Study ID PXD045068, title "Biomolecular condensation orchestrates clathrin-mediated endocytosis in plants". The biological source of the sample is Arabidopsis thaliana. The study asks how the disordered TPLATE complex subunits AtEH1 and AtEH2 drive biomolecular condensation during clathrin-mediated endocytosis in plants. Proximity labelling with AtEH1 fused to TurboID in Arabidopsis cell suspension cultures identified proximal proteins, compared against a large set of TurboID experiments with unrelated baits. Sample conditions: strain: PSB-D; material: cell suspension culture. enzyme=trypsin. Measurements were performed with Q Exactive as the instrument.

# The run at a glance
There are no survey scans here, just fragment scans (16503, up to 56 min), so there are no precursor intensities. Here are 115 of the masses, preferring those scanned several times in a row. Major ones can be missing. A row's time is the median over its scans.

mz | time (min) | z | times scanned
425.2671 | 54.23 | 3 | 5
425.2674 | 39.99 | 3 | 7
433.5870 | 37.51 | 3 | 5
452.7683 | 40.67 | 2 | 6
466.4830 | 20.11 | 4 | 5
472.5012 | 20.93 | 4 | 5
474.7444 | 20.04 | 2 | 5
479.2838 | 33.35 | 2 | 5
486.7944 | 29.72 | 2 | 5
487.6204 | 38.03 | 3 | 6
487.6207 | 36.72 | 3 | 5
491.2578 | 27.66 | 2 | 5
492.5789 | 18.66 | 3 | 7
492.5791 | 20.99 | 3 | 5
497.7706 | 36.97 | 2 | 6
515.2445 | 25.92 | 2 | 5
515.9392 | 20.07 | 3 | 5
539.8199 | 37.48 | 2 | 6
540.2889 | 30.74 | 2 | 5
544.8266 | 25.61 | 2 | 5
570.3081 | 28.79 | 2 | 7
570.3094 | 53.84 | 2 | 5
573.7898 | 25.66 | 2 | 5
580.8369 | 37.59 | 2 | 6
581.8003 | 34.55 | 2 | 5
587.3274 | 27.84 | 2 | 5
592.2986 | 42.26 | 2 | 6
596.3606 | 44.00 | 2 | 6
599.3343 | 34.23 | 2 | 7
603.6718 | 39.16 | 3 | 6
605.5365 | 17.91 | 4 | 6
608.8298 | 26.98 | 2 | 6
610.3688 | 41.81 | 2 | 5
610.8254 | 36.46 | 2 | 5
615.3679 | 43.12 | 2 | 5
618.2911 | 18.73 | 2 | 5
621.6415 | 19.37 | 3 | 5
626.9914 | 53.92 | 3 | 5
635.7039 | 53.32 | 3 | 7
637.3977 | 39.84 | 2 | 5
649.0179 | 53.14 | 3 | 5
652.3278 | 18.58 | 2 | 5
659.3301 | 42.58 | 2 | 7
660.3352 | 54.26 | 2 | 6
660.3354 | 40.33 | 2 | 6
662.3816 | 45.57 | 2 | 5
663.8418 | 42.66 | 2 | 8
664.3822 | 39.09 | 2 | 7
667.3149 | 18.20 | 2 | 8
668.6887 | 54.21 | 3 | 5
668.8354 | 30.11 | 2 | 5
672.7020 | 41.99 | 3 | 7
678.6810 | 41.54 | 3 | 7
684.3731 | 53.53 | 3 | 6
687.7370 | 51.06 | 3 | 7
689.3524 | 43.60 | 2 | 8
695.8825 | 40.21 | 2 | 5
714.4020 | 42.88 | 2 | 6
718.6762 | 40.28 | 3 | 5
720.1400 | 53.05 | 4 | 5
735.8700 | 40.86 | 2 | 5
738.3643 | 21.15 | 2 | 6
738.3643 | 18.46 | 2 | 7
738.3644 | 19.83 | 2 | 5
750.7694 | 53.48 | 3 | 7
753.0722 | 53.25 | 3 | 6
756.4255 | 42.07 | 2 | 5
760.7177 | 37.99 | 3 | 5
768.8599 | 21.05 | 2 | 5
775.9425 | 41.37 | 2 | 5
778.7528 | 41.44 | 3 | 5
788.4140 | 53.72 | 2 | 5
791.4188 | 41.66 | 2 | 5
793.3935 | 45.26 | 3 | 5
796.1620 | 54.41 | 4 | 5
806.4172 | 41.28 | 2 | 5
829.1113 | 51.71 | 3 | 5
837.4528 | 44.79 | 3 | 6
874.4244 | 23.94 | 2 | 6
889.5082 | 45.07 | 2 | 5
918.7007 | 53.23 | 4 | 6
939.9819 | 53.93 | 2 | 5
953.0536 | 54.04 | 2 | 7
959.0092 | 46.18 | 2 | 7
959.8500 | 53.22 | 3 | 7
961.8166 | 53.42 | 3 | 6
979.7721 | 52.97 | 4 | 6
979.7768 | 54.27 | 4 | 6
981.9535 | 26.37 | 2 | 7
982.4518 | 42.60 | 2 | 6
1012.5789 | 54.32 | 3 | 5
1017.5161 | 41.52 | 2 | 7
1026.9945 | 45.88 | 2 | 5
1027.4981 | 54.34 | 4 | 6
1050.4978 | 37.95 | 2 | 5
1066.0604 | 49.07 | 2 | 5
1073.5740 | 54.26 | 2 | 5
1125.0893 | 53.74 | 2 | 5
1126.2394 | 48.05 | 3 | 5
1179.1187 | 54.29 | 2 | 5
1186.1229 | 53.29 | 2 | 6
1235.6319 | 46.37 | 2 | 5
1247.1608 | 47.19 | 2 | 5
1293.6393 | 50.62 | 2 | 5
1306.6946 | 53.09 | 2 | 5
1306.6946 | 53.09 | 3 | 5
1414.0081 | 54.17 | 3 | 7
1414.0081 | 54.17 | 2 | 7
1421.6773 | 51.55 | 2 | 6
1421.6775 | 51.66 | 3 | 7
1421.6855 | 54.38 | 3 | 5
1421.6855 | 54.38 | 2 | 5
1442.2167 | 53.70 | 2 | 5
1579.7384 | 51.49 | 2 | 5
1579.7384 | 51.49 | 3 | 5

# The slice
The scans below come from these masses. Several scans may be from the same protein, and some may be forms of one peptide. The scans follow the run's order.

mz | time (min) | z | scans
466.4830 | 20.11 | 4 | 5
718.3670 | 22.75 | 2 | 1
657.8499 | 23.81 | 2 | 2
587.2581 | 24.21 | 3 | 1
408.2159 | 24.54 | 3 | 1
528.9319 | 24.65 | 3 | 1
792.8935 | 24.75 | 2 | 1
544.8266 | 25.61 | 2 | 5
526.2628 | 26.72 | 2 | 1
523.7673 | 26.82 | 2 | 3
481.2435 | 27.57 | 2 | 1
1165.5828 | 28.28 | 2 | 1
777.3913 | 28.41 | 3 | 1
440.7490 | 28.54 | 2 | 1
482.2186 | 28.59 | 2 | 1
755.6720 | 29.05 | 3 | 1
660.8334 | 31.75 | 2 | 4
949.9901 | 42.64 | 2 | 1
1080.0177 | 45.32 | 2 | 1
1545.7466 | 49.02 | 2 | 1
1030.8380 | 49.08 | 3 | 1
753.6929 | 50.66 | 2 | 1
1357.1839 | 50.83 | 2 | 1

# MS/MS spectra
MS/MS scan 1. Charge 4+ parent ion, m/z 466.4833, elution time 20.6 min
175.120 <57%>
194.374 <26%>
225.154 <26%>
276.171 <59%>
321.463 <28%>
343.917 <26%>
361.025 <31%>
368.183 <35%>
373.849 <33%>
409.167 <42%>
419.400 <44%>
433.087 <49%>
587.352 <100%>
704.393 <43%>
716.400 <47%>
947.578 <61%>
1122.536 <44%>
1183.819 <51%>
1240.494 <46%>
Assignment: not identified

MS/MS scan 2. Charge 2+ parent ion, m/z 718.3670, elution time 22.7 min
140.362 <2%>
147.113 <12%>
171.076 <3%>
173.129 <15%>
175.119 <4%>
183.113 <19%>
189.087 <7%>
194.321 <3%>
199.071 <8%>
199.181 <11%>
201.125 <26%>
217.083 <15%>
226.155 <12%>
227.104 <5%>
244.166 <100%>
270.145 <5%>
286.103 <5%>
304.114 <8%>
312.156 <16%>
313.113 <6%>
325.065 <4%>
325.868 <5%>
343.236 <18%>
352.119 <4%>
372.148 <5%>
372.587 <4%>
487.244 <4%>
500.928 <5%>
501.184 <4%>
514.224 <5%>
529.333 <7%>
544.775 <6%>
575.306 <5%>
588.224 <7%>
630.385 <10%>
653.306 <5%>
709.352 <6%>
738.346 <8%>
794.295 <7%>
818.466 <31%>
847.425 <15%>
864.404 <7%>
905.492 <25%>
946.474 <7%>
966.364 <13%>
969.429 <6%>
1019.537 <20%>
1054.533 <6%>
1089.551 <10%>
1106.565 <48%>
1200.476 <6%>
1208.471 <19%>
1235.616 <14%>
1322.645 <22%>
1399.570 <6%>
Assignment: ISESNSTSTSVVPK [confident]
Protein: Uncharacterized protein (AXX17_At3g44550, A0A178V8C7)
Interpreted peaks:
147.113: y1 +K
244.166: y2 +P
343.236: y3 +V
529.333: y5 +SV
630.385: y6 +T
818.466: y8 +TS
905.492: y9 +S
1019.537: y10 +N
1106.565: y11 +S
1235.616: y12 +E
1322.645: y13 +S
201.125: b2 +IS
226.155: y2-H2O
1089.551: y11-NH3
544.775: y11-H2O²⁺
653.306: y13-NH3²⁺
183.113: b2-H2O
312.156: b3-H2O
514.224: b5-NH3
173.129: a2
709.352: parent-H2O²⁺
171.076: internal-ST-H2O
189.087: internal-ST
199.071: internal-SE-H2O
217.083: internal-SE
286.103: internal-SES-H2O
304.114: internal-SES

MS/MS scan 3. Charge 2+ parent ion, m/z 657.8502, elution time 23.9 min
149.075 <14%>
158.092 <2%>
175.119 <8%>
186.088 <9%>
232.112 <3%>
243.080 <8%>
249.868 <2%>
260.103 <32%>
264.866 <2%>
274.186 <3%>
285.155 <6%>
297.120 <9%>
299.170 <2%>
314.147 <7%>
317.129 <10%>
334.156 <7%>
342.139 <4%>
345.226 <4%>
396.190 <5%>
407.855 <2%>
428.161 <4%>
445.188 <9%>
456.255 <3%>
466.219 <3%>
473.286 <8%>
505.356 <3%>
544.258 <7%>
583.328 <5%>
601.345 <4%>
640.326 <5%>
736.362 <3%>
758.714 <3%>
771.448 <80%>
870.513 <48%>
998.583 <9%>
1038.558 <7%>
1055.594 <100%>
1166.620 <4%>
Assignment: MQGQVIGQQAVR [confident]
Protein: Polyadenylate-binding protein RBP47B' (RBP47B', Q8VXZ9)
Interpreted peaks:
175.119: y1 +R
274.186: y2 +V
345.226: y3 +A
473.286: y4 +Q
601.345: y5 +Q
771.448: y7 +IG
870.513: y8 +V
998.583: y9 +Q
1055.594: y10 +G
260.103: b2 +MQ
317.129: b3 +G
445.188: b4 +Q
544.258: b5 +V
158.092: y1-NH3
456.255: y4-NH3
1038.558: y10-NH3
1166.620: y11-NH3
243.080: b2-NH3
428.161: b4-NH3
232.112: a2
186.088: internal-QG
285.155: internal-GQV
314.147: internal-QGQ

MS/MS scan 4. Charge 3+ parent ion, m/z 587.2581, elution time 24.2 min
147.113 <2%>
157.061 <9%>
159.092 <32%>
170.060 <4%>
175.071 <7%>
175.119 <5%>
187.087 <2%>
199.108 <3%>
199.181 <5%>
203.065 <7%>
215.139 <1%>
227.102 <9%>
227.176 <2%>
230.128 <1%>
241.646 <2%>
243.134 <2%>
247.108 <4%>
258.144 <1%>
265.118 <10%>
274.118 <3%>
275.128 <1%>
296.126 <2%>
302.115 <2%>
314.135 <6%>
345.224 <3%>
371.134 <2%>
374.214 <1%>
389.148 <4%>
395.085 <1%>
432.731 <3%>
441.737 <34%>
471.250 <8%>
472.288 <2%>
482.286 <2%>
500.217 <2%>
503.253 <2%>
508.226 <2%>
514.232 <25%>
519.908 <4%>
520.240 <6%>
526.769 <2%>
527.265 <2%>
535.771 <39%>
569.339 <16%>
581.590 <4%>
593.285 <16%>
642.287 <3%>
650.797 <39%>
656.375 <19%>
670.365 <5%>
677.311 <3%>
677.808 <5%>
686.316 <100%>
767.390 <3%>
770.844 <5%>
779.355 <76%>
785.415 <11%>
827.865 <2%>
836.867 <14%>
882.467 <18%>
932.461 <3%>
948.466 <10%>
Assignment: SDWADDERDTSHGLR [confident]
Protein: Uncharacterized protein (AXX17_At3g44550, A0A178V8C7)
Interpreted peaks:
175.119: y1 +R
345.224: y3 +GL
482.286: y4 +H
241.646: y4²⁺
670.365: y6 +TS
471.250: y8²⁺ +RD
535.771: y9²⁺ +E
593.285: y10²⁺ +D
650.797: y11²⁺ +D
686.316: y12²⁺ +A
779.355: y13²⁺ +W
519.908: y13³⁺
836.867: y14²⁺ +D
203.065: b2 +SD
389.148: b3 +W
526.769: y9-H2O²⁺
527.265: y9-NH3²⁺
642.287: y11-NH3²⁺
677.311: y12-H2O²⁺
677.808: y12-NH3²⁺
770.844: y13-NH3²⁺
827.865: y14-H2O²⁺
371.134: b3-H2O
175.071: a2
581.590: parent-NH3³⁺
274.118: internal-DW-CO
302.115: internal-DW
159.092: immonium W
520.240: y13³⁺ 13C

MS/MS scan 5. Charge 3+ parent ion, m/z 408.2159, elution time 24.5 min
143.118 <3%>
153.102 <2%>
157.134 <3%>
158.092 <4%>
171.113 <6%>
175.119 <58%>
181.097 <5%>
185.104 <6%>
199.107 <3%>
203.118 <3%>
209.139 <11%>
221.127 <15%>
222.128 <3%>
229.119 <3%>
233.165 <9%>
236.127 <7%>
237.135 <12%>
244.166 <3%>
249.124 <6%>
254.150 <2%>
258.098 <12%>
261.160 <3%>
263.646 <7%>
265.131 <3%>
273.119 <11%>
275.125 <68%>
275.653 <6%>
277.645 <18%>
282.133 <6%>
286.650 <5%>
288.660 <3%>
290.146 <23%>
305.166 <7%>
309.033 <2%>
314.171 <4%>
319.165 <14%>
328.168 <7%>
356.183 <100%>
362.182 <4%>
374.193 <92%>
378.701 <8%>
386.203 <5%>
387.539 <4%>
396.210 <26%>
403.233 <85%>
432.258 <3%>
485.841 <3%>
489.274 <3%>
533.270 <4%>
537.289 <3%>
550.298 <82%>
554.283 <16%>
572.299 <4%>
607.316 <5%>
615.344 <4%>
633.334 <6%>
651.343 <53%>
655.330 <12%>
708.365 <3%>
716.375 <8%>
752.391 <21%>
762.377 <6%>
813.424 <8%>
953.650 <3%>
Assignment: HHVPTTFLDR [confident]
Protein: Ubiquinol oxidase 1a, mitochondrial (AOX1A, Q39219)
Interpreted peaks:
175.119: y1 +R
290.146: y2 +D
403.233: y3 +L
550.298: y4 +F
275.653: y4²⁺
651.343: y5 +T
752.391: y6 +T
275.125: b2 +HH
374.193: b3 +V
236.127: b4²⁺ +P
572.299: b5 +T
286.650: b5²⁺
158.092: y1-NH3
273.119: y2-NH3
386.203: y3-NH3
533.270: y4-NH3
633.334: y5-H2O
356.183: b3-H2O
554.283: b5-H2O
277.645: b5-H2O²⁺
655.330: b6-H2O
328.168: b6-H2O²⁺
171.113: internal-PT-CO
181.097: internal-PT-H2O
199.107: internal-PT
209.139: internal-HV-CO
221.127: internal-TF-CO
229.119: internal-LD
233.165: internal-FL-CO
237.135: internal-HV
249.124: internal-TF
261.160: internal-FL

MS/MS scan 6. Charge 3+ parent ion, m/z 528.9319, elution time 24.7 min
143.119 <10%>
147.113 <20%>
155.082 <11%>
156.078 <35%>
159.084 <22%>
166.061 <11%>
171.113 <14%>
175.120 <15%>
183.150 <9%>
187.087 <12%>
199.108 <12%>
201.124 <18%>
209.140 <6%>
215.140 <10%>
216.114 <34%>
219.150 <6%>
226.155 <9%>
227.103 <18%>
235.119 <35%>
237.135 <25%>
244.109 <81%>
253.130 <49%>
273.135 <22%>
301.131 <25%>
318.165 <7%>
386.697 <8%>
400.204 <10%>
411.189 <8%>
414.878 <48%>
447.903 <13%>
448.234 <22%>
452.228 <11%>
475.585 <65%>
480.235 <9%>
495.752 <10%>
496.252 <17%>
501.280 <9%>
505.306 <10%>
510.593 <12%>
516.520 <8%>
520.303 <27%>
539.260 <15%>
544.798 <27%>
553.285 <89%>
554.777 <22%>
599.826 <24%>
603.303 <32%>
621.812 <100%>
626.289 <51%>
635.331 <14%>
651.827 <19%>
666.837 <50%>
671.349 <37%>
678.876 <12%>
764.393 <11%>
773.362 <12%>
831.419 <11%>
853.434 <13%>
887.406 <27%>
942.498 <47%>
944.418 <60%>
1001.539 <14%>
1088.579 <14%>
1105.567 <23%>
Assignment: GWVHYAVHRPEPH [confident]
Protein: Cyclin-dependent kinases regulatory subunit 1 (CKS1, O23249)
Interpreted peaks:
156.078: y1 +H
253.130: y2 +P
635.331: y5 +RPE
318.165: y5²⁺
386.697: y6²⁺ +H
942.498: y8 +AV
1105.567: y9 +Y
553.285: y9²⁺
621.812: y10²⁺ +H
414.878: y10³⁺
671.349: y11²⁺ +V
447.903: y11³⁺
764.393: y12²⁺ +W
244.109: b2 +GW
480.235: b4 +VH
666.837: b11²⁺
235.119: y2-H2O
853.434: y7-H2O
216.114: a2

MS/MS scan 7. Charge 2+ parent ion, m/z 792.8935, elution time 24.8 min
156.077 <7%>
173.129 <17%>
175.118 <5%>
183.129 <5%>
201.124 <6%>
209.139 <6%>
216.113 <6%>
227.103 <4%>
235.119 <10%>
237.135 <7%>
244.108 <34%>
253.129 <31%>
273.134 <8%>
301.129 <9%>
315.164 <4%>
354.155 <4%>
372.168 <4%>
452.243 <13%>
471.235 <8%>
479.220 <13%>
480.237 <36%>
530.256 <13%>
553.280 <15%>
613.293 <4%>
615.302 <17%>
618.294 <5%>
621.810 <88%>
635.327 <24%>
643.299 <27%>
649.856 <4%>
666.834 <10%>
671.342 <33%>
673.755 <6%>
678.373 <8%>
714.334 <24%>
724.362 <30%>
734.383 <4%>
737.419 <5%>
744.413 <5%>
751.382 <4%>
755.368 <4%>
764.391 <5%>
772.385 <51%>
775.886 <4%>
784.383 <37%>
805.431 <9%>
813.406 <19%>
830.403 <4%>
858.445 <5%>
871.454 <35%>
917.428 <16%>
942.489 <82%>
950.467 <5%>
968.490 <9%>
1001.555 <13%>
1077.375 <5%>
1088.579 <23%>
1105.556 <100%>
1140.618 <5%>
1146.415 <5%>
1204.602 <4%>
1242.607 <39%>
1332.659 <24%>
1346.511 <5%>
The same neutral mass as scan 6, in a different charge state and at about the same time. The peaks in common include that scan's y2, y5, y8, y9, y9²⁺, y10²⁺, y11²⁺ and y12²⁺.
Assignment: GWVHYAVHRPEPH [confident]
Protein: Cyclin-dependent kinases regulatory subunit 1 (CKS1, O23249)
Interpreted peaks:
156.077: y1 +H
253.129: y2 +P
479.220: y4 +PE
635.327: y5 +R
772.385: y6 +H
871.454: y7 +V
942.489: y8 +A
1105.556: y9 +Y
553.280: y9²⁺
1242.607: y10 +H
621.810: y10²⁺
671.342: y11²⁺ +V
764.391: y12²⁺ +W
244.108: b2 +GW
480.237: b4 +VH
643.299: b5 +Y
714.334: b6 +A
813.406: b7 +V
950.467: b8 +H
1332.659: b11 +RPE
666.834: b11²⁺
235.119: y2-H2O
618.294: y5-NH3
613.293: y10-NH3²⁺
216.113: a2
452.243: a4
615.302: a5
784.383: parent-NH3²⁺
209.139: internal-VH-CO
227.103: internal-PE
237.135: internal-VH
273.134: internal-HY-CO
301.129: internal-HY
372.168: internal-HYA
471.235: internal-VHYA

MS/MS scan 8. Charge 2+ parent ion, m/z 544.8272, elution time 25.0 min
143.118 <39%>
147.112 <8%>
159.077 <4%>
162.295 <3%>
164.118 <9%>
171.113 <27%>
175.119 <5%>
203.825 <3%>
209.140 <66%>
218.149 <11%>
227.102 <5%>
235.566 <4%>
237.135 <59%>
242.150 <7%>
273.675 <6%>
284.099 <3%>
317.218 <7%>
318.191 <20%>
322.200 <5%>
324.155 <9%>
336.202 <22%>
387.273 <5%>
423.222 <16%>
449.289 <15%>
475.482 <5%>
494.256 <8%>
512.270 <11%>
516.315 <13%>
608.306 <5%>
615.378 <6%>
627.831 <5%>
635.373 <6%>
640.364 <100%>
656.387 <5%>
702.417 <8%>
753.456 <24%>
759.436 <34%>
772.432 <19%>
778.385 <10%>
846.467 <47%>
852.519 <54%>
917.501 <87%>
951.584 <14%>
Assignment: HVVLPPEVAK [confident]
Protein: Cyclin-dependent kinases regulatory subunit 1 (CKS1, O23249) (or a close relative)
Interpreted peaks:
147.112: y1 +K
218.149: y2 +A
317.218: y3 +V
640.364: y6 +PPE
753.456: y7 +L
852.519: y8 +V
951.584: y9 +V
237.135: b2 +HV
336.202: b3 +V
449.289: b4 +L
273.675: b5²⁺ +P
322.200: b6²⁺ +P
772.432: b7 +E
318.191: b3-H2O
209.140: a2
227.102: internal-PE
324.155: internal-PPE
423.222: internal-PPEV
Probably mixed in: AVASGSVEVIR [z=2] - b2 171.113, y1 175.119, b3 242.150, y3 387.273, y4 516.315, y5 615.378, y6 702.417, y7 759.436, y8 846.467, y9 917.501

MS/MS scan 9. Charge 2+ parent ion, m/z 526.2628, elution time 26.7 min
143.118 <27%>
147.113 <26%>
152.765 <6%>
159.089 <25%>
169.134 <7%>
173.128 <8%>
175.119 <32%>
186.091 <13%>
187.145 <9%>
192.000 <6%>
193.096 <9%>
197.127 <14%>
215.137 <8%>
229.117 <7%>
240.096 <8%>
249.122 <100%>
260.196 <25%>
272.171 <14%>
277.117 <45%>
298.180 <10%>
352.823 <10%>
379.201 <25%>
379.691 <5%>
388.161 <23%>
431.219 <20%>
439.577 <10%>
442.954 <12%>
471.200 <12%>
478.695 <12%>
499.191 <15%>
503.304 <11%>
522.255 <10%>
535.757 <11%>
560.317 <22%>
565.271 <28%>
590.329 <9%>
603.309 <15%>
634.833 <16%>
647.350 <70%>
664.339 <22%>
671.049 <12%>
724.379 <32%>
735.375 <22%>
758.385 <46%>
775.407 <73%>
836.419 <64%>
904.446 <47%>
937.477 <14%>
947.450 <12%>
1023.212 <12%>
Assignment: FEQSGGWIK [confident]
Protein: Ubiquinol oxidase 1a, mitochondrial (AOX1A, Q39219) (or a close relative)
Interpreted peaks:
147.113: y1 +K
260.196: y2 +I
560.317: y5 +GGW
647.350: y6 +S
775.407: y7 +Q
904.446: y8 +E
277.117: b2 +FE
758.385: y7-NH3
379.201: y7-H2O²⁺
379.691: y7-NH3²⁺
249.122: a2
388.161: internal-SGGW
159.089: immonium W

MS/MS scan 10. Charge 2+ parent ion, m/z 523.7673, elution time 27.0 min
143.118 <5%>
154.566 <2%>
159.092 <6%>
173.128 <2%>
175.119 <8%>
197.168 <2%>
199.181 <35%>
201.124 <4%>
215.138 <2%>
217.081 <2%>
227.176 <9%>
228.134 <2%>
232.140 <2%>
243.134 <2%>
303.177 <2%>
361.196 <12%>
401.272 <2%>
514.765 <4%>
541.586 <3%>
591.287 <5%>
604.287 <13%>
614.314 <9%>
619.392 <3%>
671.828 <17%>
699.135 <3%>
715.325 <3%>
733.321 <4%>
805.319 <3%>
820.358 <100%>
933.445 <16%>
Assignment: LLSENEWR [confident]
Protein: Cyclin-dependent kinases regulatory subunit 1 (CKS1, O23249)
Interpreted peaks:
175.119: y1 +R
361.196: y2 +W
604.287: y4 +NE
733.321: y5 +E
820.358: y6 +S
933.445: y7 +L
227.176: b2 +LL
715.325: y5-H2O
199.181: a2
514.765: parent-H2O²⁺
173.128: internal-LS-CO
201.124: internal-LS
217.081: internal-SE
159.092: immonium W

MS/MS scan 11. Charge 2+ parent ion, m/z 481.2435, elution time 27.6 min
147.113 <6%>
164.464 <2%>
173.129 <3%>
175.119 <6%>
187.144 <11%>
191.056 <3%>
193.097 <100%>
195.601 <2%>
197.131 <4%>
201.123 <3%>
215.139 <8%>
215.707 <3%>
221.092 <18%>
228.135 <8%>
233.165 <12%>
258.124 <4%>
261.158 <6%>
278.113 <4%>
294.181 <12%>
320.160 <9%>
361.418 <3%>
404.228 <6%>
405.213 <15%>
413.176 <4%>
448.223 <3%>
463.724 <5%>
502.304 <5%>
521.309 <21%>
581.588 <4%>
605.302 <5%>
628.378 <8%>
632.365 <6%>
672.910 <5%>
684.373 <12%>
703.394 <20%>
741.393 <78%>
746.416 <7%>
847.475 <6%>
Assignment: GYGYVQFK [confident]
Protein: Polyadenylate-binding protein RBP47B' (RBP47B', Q8VXZ9)
Interpreted peaks:
147.113: y1 +K
294.181: y2 +F
521.309: y4 +VQ
261.158: y4²⁺
684.373: y5 +Y
741.393: y6 +G
221.092: b2 +GY
278.113: b3 +G
404.228: y3-H2O
405.213: y3-NH3
193.097: a2
228.135: internal-VQ
320.160: internal-GYV

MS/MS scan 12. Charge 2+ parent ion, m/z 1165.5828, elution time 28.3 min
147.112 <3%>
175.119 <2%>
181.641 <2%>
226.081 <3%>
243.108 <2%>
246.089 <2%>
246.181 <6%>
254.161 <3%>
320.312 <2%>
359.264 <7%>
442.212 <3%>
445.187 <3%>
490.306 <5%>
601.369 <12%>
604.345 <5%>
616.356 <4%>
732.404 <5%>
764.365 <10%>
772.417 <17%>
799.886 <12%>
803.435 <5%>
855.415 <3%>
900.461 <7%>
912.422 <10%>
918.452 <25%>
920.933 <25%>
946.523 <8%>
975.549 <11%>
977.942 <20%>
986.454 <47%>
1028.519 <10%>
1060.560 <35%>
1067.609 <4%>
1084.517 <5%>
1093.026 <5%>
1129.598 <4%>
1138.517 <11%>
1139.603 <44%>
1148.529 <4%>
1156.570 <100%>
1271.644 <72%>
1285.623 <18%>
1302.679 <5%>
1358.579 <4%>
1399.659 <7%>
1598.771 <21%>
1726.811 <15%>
Assignment: RPLNYQQQQENQAQNMLVK [confident]
Protein: Cyclin-dependent kinases regulatory subunit 1 (CKS1, O23249)
Interpreted peaks:
147.112: y1 +K
246.181: y2 +V
359.264: y3 +L
490.306: y4 +M
604.345: y5 +N
732.404: y6 +Q
803.435: y7 +A
254.161: b2 +RP
772.417: b6
900.461: b7 +Q
1028.519: b8 +Q
1156.570: b9 +Q
1285.623: b10 +E
1399.659: b11 +N
764.365: b12²⁺ +Q
1598.771: b13 +A
799.886: b13²⁺
1726.811: b14 +Q
920.933: b15²⁺ +N
986.454: b16²⁺ +M
855.415: b14-NH3²⁺
912.422: b15-NH3²⁺
977.942: b16-NH3²⁺
243.108: internal-NQ
246.089: internal-NM
445.187: internal-AQNM

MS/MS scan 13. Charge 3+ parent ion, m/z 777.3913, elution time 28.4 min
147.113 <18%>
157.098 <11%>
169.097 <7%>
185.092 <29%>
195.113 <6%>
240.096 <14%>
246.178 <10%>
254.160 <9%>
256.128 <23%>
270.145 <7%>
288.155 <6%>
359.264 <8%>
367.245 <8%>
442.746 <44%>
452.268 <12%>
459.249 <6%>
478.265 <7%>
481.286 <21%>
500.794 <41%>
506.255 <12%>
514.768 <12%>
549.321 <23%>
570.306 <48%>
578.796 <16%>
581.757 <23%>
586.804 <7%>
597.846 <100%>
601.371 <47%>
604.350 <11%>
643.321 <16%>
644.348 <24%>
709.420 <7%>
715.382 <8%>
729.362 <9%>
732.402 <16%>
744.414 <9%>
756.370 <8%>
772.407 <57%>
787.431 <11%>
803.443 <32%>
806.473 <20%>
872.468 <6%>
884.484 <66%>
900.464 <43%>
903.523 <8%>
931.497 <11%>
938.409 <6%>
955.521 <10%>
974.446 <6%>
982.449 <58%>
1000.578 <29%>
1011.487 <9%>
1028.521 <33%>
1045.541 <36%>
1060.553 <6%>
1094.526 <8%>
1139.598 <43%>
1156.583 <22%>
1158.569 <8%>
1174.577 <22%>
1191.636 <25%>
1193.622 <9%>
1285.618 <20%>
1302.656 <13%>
Same neutral mass as scan 12, at another charge and at about the same time. Recurring here: that scan's b9, b10, y1, y2, y3, y5, y6 and y7.
Assignment: RPLNYQQQQENQAQNMLVK [confident]
Protein: Cyclin-dependent kinases regulatory subunit 1 (CKS1, O23249)
Interpreted peaks:
147.113: y1 +K
246.178: y2 +V
359.264: y3 +L
604.350: y5 +NM
732.402: y6 +Q
803.443: y7 +A
931.497: y8 +Q
1045.541: y9 +N
1174.577: y10 +E
1302.656: y11 +Q
982.449: y16²⁺
254.160: b2 +RP
367.245: b3 +L
481.286: b4 +N
644.348: b5 +Y
772.407: b6 +Q
900.464: b7 +Q
1028.521: b8 +Q
514.768: b8²⁺
1156.583: b9 +Q
578.796: b9²⁺
1285.618: b10 +E
643.321: b10²⁺
715.382: y6-NH3
1011.487: b8-NH3
506.255: b8-NH3²⁺
744.414: a6
872.468: a7

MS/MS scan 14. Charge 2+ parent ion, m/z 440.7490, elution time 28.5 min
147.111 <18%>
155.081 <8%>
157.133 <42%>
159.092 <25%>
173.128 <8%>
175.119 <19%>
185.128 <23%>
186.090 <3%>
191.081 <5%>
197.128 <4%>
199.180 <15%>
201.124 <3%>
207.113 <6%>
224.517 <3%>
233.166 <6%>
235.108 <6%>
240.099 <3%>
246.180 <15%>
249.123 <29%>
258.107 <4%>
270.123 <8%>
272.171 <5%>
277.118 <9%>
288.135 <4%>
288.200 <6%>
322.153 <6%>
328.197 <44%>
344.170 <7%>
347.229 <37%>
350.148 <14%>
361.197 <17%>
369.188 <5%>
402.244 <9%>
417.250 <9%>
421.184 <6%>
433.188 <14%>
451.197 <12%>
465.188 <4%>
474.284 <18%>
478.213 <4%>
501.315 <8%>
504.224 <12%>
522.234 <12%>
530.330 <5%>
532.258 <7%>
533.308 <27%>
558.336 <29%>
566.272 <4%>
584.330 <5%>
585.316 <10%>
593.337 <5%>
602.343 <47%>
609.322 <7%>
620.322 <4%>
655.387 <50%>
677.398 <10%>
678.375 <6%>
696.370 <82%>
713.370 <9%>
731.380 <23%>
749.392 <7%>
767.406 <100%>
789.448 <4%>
Assignment: IAYWTVK [possible]; alternatively LAYWTVK [possible]
The I/L forms fit the peaks equally well.
Protein: Ubiquinol oxidase 1a, mitochondrial (AOX1A, Q39219) (or a close relative)
Interpreted peaks for the first candidate:
147.111: y1 +K
246.180: y2 +V
347.229: y3 +T
533.308: y4 +W
696.370: y5 +Y
767.406: y6 +A
185.128: b2 +IA
749.392: y6-H2O
157.133: a2
421.184: internal-AYW
433.188: internal-YWT-H2O
451.197: internal-YWT
522.234: internal-AYWT
159.092: immonium W

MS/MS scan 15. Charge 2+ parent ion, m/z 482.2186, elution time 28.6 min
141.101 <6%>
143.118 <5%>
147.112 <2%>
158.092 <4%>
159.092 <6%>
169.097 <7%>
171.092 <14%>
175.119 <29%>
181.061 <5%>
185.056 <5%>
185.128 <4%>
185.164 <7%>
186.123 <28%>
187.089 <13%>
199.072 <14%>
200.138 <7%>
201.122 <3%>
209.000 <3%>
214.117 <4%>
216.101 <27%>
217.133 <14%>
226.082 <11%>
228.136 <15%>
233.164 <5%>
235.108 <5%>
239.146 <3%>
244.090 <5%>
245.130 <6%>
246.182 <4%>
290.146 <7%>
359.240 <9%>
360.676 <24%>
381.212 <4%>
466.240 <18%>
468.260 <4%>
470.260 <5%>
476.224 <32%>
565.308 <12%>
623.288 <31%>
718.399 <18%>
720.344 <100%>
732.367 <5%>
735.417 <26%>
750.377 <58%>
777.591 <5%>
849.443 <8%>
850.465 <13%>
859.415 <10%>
Assignment: NEPFWDR [confident]
Protein: Uncharacterized protein (AXX17_At3g44550, A0A178V8C7)
Interpreted peaks:
175.119: y1 +R
290.146: y2 +D
476.224: y3 +W
623.288: y4 +F
720.344: y5 +P
360.676: y5²⁺
244.090: b2 +NE
158.092: y1-NH3
226.082: b2-H2O
217.133: internal-PF-CO
245.130: internal-PF
159.092: immonium W

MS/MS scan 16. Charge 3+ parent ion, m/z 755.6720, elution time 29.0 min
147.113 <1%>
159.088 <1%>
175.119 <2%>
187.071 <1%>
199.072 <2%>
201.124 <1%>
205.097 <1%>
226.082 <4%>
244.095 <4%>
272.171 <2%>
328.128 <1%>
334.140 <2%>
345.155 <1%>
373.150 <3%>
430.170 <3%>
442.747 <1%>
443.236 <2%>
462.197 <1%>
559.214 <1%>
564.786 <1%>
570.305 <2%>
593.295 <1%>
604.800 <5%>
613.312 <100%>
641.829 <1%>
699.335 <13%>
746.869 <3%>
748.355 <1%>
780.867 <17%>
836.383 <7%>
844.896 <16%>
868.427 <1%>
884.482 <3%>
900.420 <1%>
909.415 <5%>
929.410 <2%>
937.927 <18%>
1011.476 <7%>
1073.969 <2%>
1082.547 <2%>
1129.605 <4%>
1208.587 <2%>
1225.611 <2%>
Assignment: ENFGEQYGDPGWGQSQGRPR [confident]
Protein: Uncharacterized protein (AXX17_At3g44550, A0A178V8C7)
Interpreted peaks:
175.119: y1 +R
272.171: y2 +P
443.236: y8²⁺
564.786: y10²⁺ +GW
1225.611: y11 +P
613.312: y11²⁺
699.335: y13²⁺ +GD
780.867: y14²⁺ +Y
844.896: y15²⁺ +Q
909.415: y16²⁺ +E
937.927: y17²⁺ +G
244.095: b2 +EN
1208.587: y11-NH3
604.800: y11-NH3²⁺
836.383: y15-NH3²⁺
900.420: y16-H2O²⁺
929.410: y17-NH3²⁺
226.082: b2-H2O
373.150: b3-H2O
430.170: b4-H2O
559.214: b5-H2O
187.071: internal-GE
205.097: internal-FG
334.140: internal-FGE
462.197: internal-FGEQ

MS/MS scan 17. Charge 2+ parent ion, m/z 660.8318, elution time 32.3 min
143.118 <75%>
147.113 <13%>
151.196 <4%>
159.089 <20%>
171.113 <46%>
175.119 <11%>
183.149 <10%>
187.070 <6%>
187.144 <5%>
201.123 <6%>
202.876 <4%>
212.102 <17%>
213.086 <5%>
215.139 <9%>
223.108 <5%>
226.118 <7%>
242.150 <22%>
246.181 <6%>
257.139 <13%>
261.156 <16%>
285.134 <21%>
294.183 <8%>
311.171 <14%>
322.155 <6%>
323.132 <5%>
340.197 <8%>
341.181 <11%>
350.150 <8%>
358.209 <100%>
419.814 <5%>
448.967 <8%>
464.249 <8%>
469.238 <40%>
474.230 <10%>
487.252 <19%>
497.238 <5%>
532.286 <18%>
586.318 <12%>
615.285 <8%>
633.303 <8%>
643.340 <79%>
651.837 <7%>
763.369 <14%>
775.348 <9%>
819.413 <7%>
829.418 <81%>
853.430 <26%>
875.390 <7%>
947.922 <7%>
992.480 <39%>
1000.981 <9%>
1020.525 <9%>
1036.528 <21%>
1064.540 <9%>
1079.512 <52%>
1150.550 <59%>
Assignment: GIASYWGVEPNK [confident]
Protein: Ubiquinol oxidase 1a, mitochondrial (AOX1A, Q39219)
Interpreted peaks:
147.113: y1 +K
261.156: y2 +N
358.209: y3 +P
487.252: y4 +E
586.318: y5 +V
643.340: y6 +G
829.418: y7 +W
992.480: y8 +Y
1079.512: y9 +S
1150.550: y10 +A
171.113: b2 +GI
242.150: b3 +A
340.197: y3-H2O
341.181: y3-NH3
469.238: y4-H2O
311.171: b4-H2O
474.230: b5-H2O
143.118: a2
212.102: internal-PN
322.155: internal-YW-CO
350.150: internal-YW
159.089: immonium W

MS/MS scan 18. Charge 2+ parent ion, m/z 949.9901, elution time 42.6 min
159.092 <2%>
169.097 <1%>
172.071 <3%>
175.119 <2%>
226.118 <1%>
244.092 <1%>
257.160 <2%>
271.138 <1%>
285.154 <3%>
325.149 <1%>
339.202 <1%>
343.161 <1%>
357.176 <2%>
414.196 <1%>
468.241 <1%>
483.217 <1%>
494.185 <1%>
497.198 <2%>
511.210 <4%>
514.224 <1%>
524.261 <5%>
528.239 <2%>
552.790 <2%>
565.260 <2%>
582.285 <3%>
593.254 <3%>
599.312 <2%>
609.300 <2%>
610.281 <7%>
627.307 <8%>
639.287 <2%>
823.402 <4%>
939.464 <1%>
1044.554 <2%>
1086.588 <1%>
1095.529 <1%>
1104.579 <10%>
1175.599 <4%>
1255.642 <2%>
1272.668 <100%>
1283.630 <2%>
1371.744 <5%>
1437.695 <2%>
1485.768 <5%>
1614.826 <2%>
Assignment: GNIENVPAPAIAIDYWR [confident]
Protein: Ubiquinol oxidase 1a, mitochondrial (AOX1A, Q39219) (or a close relative)
Interpreted peaks:
175.119: y1 +R
524.261: y3 +YW
639.287: y4 +D
823.402: y6 +AI
1104.579: y9 +PAI
552.790: y9²⁺
1175.599: y10 +A
1272.668: y11 +P
1371.744: y12 +V
1485.768: y13 +N
1614.826: y14 +E
172.071: b2 +GN
285.154: b3 +I
414.196: b4 +E
528.239: b5 +N
627.307: b6 +V
1086.588: y9-H2O
1255.642: y11-NH3
511.210: b5-NH3
609.300: b6-H2O
610.281: b6-NH3
257.160: a3
599.312: a6
169.097: internal-PA
244.092: internal-EN
325.149: internal-ENV-H2O
343.161: internal-ENV
357.176: internal-NIE
159.092: immonium W

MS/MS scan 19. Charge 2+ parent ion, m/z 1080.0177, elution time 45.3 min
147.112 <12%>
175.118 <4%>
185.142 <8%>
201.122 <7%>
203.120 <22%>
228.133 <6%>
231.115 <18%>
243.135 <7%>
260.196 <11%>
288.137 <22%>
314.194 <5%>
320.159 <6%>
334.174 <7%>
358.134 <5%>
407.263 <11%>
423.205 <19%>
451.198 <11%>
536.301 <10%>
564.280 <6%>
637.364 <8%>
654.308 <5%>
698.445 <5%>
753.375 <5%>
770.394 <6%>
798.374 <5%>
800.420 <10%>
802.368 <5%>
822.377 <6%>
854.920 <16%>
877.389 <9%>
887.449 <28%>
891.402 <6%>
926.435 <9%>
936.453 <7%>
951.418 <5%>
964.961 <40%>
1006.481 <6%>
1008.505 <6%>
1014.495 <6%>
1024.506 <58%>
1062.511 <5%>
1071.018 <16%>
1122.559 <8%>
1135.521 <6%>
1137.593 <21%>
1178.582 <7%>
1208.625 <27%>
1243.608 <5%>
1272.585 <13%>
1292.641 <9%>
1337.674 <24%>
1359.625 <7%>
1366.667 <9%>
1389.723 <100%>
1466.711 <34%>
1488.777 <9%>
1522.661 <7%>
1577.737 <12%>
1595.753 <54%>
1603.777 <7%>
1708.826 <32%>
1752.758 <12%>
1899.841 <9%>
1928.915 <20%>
Assignment: MVGYLEEEAIHSYTEFLK [confident]
Protein: Ubiquinol oxidase 1a, mitochondrial (AOX1A, Q39219) (or a close relative)
Interpreted peaks:
147.112: y1 +K
260.196: y2 +L
407.263: y3 +F
536.301: y4 +E
800.420: y6 +YT
887.449: y7 +S
1024.506: y8 +H
1137.593: y9 +I
1208.625: y10 +A
1337.674: y11 +E
1466.711: y12 +E
1595.753: y13 +E
798.374: y13²⁺
1708.826: y14 +L
854.920: y14²⁺
936.453: y15²⁺ +Y
1928.915: y16 +G
964.961: y16²⁺
1014.495: y17²⁺ +V
231.115: b2 +MV
288.137: b3 +G
451.198: b4 +Y
564.280: b5 +L
822.377: b7 +EE
951.418: b8 +E
1135.521: b10 +AI
1272.585: b11 +H
1359.625: b12 +S
1522.661: b13 +Y
1752.758: b15 +TE
1899.841: b16 +F
1006.481: y8-H2O
1577.737: y13-H2O
203.120: a2
423.205: a4
1071.018: parent-H2O²⁺
320.159: internal-VGY
334.174: internal-GYL

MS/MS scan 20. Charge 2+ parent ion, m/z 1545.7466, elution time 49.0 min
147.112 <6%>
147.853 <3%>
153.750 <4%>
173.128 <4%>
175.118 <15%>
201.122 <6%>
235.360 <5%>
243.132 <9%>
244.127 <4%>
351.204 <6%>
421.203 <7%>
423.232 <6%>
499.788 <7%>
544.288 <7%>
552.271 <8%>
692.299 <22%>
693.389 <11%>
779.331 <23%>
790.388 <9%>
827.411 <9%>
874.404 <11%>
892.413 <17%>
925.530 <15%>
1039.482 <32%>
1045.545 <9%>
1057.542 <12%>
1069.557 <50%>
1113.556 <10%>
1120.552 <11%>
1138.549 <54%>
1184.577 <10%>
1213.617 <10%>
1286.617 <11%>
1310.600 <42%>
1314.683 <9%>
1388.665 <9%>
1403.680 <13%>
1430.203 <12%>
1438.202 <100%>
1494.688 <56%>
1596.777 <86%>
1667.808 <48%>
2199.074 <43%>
Assignment: VDAGPDHSIFVGDLAPDVTDYLLQETFR [probable]
Protein: Polyadenylate-binding protein RBP47B' (RBP47B', Q8VXZ9)
Interpreted peaks:
175.118: y1 +R
423.232: y3 +TF
552.271: y4 +E
1069.557: y8
1184.577: y9 +D
1596.777: y13
1667.808: y14 +A
2199.074: y19
692.299: b7
779.331: b8 +S
892.413: b9 +I
1039.482: b10 +F
1138.549: b11 +V
1310.600: b13 +GD
1494.688: b15 +LA
1430.203: y26-NH3²⁺
874.404: b9-H2O
1120.552: b11-H2O
173.128: internal-SI-CO
201.122: internal-SI

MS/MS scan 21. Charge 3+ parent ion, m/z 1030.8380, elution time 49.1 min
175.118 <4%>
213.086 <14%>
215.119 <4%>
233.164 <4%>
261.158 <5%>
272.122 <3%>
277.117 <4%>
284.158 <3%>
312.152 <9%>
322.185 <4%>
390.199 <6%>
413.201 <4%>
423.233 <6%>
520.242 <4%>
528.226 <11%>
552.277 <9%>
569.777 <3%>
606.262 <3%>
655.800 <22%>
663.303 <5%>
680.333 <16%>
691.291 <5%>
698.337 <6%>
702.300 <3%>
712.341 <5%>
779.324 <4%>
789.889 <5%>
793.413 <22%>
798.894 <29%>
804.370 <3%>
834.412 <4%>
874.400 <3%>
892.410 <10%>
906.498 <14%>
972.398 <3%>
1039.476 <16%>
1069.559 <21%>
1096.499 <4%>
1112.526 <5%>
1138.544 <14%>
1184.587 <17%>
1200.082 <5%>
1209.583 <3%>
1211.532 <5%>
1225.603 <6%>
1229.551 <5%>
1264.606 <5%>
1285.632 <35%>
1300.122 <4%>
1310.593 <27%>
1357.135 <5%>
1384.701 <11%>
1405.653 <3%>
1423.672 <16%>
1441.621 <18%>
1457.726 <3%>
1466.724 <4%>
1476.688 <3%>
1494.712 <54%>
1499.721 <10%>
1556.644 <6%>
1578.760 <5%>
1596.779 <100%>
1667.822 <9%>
Same neutral mass as scan 20, at another charge and at about the same time. The peaks in common include that scan's b15, y1, y3, y4, y8, y9, y13 and y14.
Assignment: VDAGPDHSIFVGDLAPDVTDYLLQETFR [confident]
Protein: Polyadenylate-binding protein RBP47B' (RBP47B', Q8VXZ9)
Interpreted peaks:
175.118: y1 +R
322.185: y2 +F
423.233: y3 +T
552.277: y4 +E
680.333: y5 +Q
793.413: y6 +L
906.498: y7 +L
1069.559: y8 +Y
1184.587: y9 +D
1285.632: y10 +T
1384.701: y11 +V
1499.721: y12 +D
1596.779: y13 +P
798.894: y13²⁺
1667.822: y14 +A
834.412: y14²⁺
779.324: b8
892.410: b9 +I
1039.476: b10 +F
520.242: b10²⁺
1138.544: b11 +V
569.777: b11²⁺
1310.593: b13 +GD
655.800: b13²⁺
1423.672: b14 +L
712.341: b14²⁺
1494.712: b15 +A
663.303: y5-NH3
1578.760: y13-H2O
789.889: y13-H2O²⁺
874.400: b9-H2O
1405.653: b14-H2O
1466.724: a15
213.086: internal-PD
233.164: internal-IF-CO
261.158: internal-IF
272.122: internal-VGD
312.152: internal-PDV
413.201: internal-PDVT
528.226: internal-PDVTD
691.291: internal-PDVTDY

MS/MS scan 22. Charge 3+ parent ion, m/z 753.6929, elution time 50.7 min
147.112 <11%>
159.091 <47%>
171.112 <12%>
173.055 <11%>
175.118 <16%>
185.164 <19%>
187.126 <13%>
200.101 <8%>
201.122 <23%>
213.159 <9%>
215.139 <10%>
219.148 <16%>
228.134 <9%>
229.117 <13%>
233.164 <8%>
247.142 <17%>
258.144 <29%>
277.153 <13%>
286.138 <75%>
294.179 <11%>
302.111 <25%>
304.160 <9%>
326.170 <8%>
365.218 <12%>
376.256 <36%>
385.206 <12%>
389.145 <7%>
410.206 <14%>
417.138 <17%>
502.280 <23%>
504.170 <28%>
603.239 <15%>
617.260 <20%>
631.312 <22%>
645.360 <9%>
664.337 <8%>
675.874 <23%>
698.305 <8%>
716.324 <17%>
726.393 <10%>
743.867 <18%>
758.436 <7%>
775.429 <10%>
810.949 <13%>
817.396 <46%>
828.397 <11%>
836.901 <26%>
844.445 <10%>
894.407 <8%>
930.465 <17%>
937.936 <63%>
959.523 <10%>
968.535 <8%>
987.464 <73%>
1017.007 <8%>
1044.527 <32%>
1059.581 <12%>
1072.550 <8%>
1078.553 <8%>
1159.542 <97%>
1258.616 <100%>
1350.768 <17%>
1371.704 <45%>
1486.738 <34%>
Assignment: DGIVSDWDLVDNIWEHAFK [confident]
Protein: Actin-related protein 4 (ARP4, Q84M92)
Interpreted peaks:
147.112: y1 +K
294.179: y2 +F
365.218: y3 +A
502.280: y4 +H
631.312: y5 +E
817.396: y6 +W
930.465: y7 +I
1044.527: y8 +N
1159.542: y9 +D
1258.616: y10 +V
1371.704: y11 +L
1486.738: y12 +D
743.867: y12²⁺
836.901: y13²⁺ +W
894.407: y14²⁺ +D
937.936: y15²⁺ +S
987.464: y16²⁺ +V
173.055: b2 +DG
286.138: b3 +I
385.206: b4 +V
277.153: y2-NH3
828.397: y13-NH3²⁺
258.144: a3
171.112: internal-GI
185.164: internal-IV-CO
201.122: internal-DL-CO
213.159: internal-IV
228.134: internal-NI
229.117: internal-DL
302.111: internal-DW
389.145: internal-SDW
417.138: internal-DWD
504.170: internal-SDWD
159.091: immonium W

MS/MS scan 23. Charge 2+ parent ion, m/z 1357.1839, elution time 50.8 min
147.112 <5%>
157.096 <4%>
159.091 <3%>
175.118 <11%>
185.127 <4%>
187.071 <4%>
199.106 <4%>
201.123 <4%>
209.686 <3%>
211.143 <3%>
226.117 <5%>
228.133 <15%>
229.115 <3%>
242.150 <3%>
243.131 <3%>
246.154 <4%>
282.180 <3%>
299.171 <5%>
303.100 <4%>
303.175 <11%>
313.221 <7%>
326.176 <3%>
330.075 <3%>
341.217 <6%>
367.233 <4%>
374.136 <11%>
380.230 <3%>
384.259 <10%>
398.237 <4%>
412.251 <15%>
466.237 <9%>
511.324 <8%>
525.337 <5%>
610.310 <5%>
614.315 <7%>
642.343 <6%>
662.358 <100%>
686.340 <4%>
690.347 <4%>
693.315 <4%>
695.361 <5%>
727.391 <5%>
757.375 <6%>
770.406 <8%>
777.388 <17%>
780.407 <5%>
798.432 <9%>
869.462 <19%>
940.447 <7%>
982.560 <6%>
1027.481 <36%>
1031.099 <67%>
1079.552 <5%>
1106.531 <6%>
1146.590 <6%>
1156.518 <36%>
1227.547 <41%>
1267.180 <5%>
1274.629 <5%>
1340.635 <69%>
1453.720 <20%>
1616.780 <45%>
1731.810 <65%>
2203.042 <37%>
Assignment: GVALAVTDAALDYILAESYDPVYGAR [confident]
Protein: Chaperone protein ClpB1 (CLPB1, P42730)
Interpreted peaks:
175.118: y1 +R
246.154: y2 +A
303.175: y3 +G
466.237: y4 +Y
662.358: y6 +PV
777.388: y7 +D
940.447: y8 +Y
1027.481: y9 +S
1156.518: y10 +E
1227.547: y11 +A
1340.635: y12 +L
1453.720: y13 +I
1616.780: y14 +Y
1731.810: y15 +D
2203.042: y20
157.096: b2 +GV
228.133: b3 +A
341.217: b4 +L
412.251: b5 +A
511.324: b6 +V
727.391: b8 +TD
798.432: b9 +A
869.462: b10 +A
982.560: b11 +L
1079.552: b12-H2O
313.221: a4
384.259: a5
185.127: internal-AL
187.071: internal-DA
201.123: internal-VT
229.115: internal-LD

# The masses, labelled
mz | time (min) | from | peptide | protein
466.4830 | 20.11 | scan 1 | unlabelled | -
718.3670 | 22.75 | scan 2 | ISESNSTSTSVVPK | Uncharacterized protein (A0A178V8C7)
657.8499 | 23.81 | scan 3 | MQGQVIGQQAVR | RBP47B'
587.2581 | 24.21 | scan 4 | SDWADDERDTSHGLR | Uncharacterized protein (A0A178V8C7)
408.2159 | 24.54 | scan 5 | HHVPTTFLDR | AOX1A
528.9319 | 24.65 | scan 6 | GWVHYAVHRPEPH | CKS1
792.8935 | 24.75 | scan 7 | GWVHYAVHRPEPH | CKS1
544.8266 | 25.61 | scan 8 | HVVLPPEVAK | CKS1 (or a close relative)
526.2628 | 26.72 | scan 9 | FEQSGGWIK | AOX1A (or a close relative)
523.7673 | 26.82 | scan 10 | LLSENEWR | CKS1
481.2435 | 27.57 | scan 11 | GYGYVQFK | RBP47B'
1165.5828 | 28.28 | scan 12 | RPLNYQQQQENQAQNMLVK | CKS1
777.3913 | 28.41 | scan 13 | RPLNYQQQQENQAQNMLVK | CKS1
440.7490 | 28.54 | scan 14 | IAYWTVK (I or L uncertain) | AOX1A (or a close relative)
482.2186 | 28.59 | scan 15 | NEPFWDR | Uncharacterized protein (A0A178V8C7)
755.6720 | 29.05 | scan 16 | ENFGEQYGDPGWGQSQGRPR | Uncharacterized protein (A0A178V8C7)
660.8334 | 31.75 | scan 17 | GIASYWGVEPNK | AOX1A
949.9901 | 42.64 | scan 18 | GNIENVPAPAIAIDYWR | AOX1A (or a close relative)
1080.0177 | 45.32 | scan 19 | MVGYLEEEAIHSYTEFLK | AOX1A (or a close relative)
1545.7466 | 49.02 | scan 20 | VDAGPDHSIFVGDLAPDVTDYLLQETFR | RBP47B'
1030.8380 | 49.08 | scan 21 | VDAGPDHSIFVGDLAPDVTDYLLQETFR | RBP47B'
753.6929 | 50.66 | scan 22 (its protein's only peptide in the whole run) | DGIVSDWDLVDNIWEHAFK | ARP4 (rests on one peptide)
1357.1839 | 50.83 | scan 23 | GVALAVTDAALDYILAESYDPVYGAR | CLPB1

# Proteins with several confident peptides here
- Scans 2, 4, 15 and 16: 4 peptides of Uncharacterized protein (AXX17_At3g44550, A0A178V8C7). These scans cover residues 282-296, 307-313, 777-796 and 1688-1701 of its 2221 residues.
- Scans 3, 11, 20 and 21: 3 peptides of Polyadenylate-binding protein RBP47B' (RBP47B', Q8VXZ9). These scans cover residues 110-137, 273-280 and 292-303 of its 425 residues.
- Scans 5, 9, 14, 17, 18 and 19: 6 peptides of Ubiquinol oxidase 1a, mitochondrial (AOX1A, Q39219). These scans cover residues 103-114, 145-161, 205-213, 268-285 and 290-306 of its 354 residues. 4 of the peptides could also come from a close relative.
- Scans 6, 7, 8, 10, 12 and 13: 4 peptides of Cyclin-dependent kinases regulatory subunit 1 (CKS1, O23249). These scans cover residues 19-28, 35-42, 51-63 and 69-87 of its 87 residues. 1 of the peptides could also come from a close relative.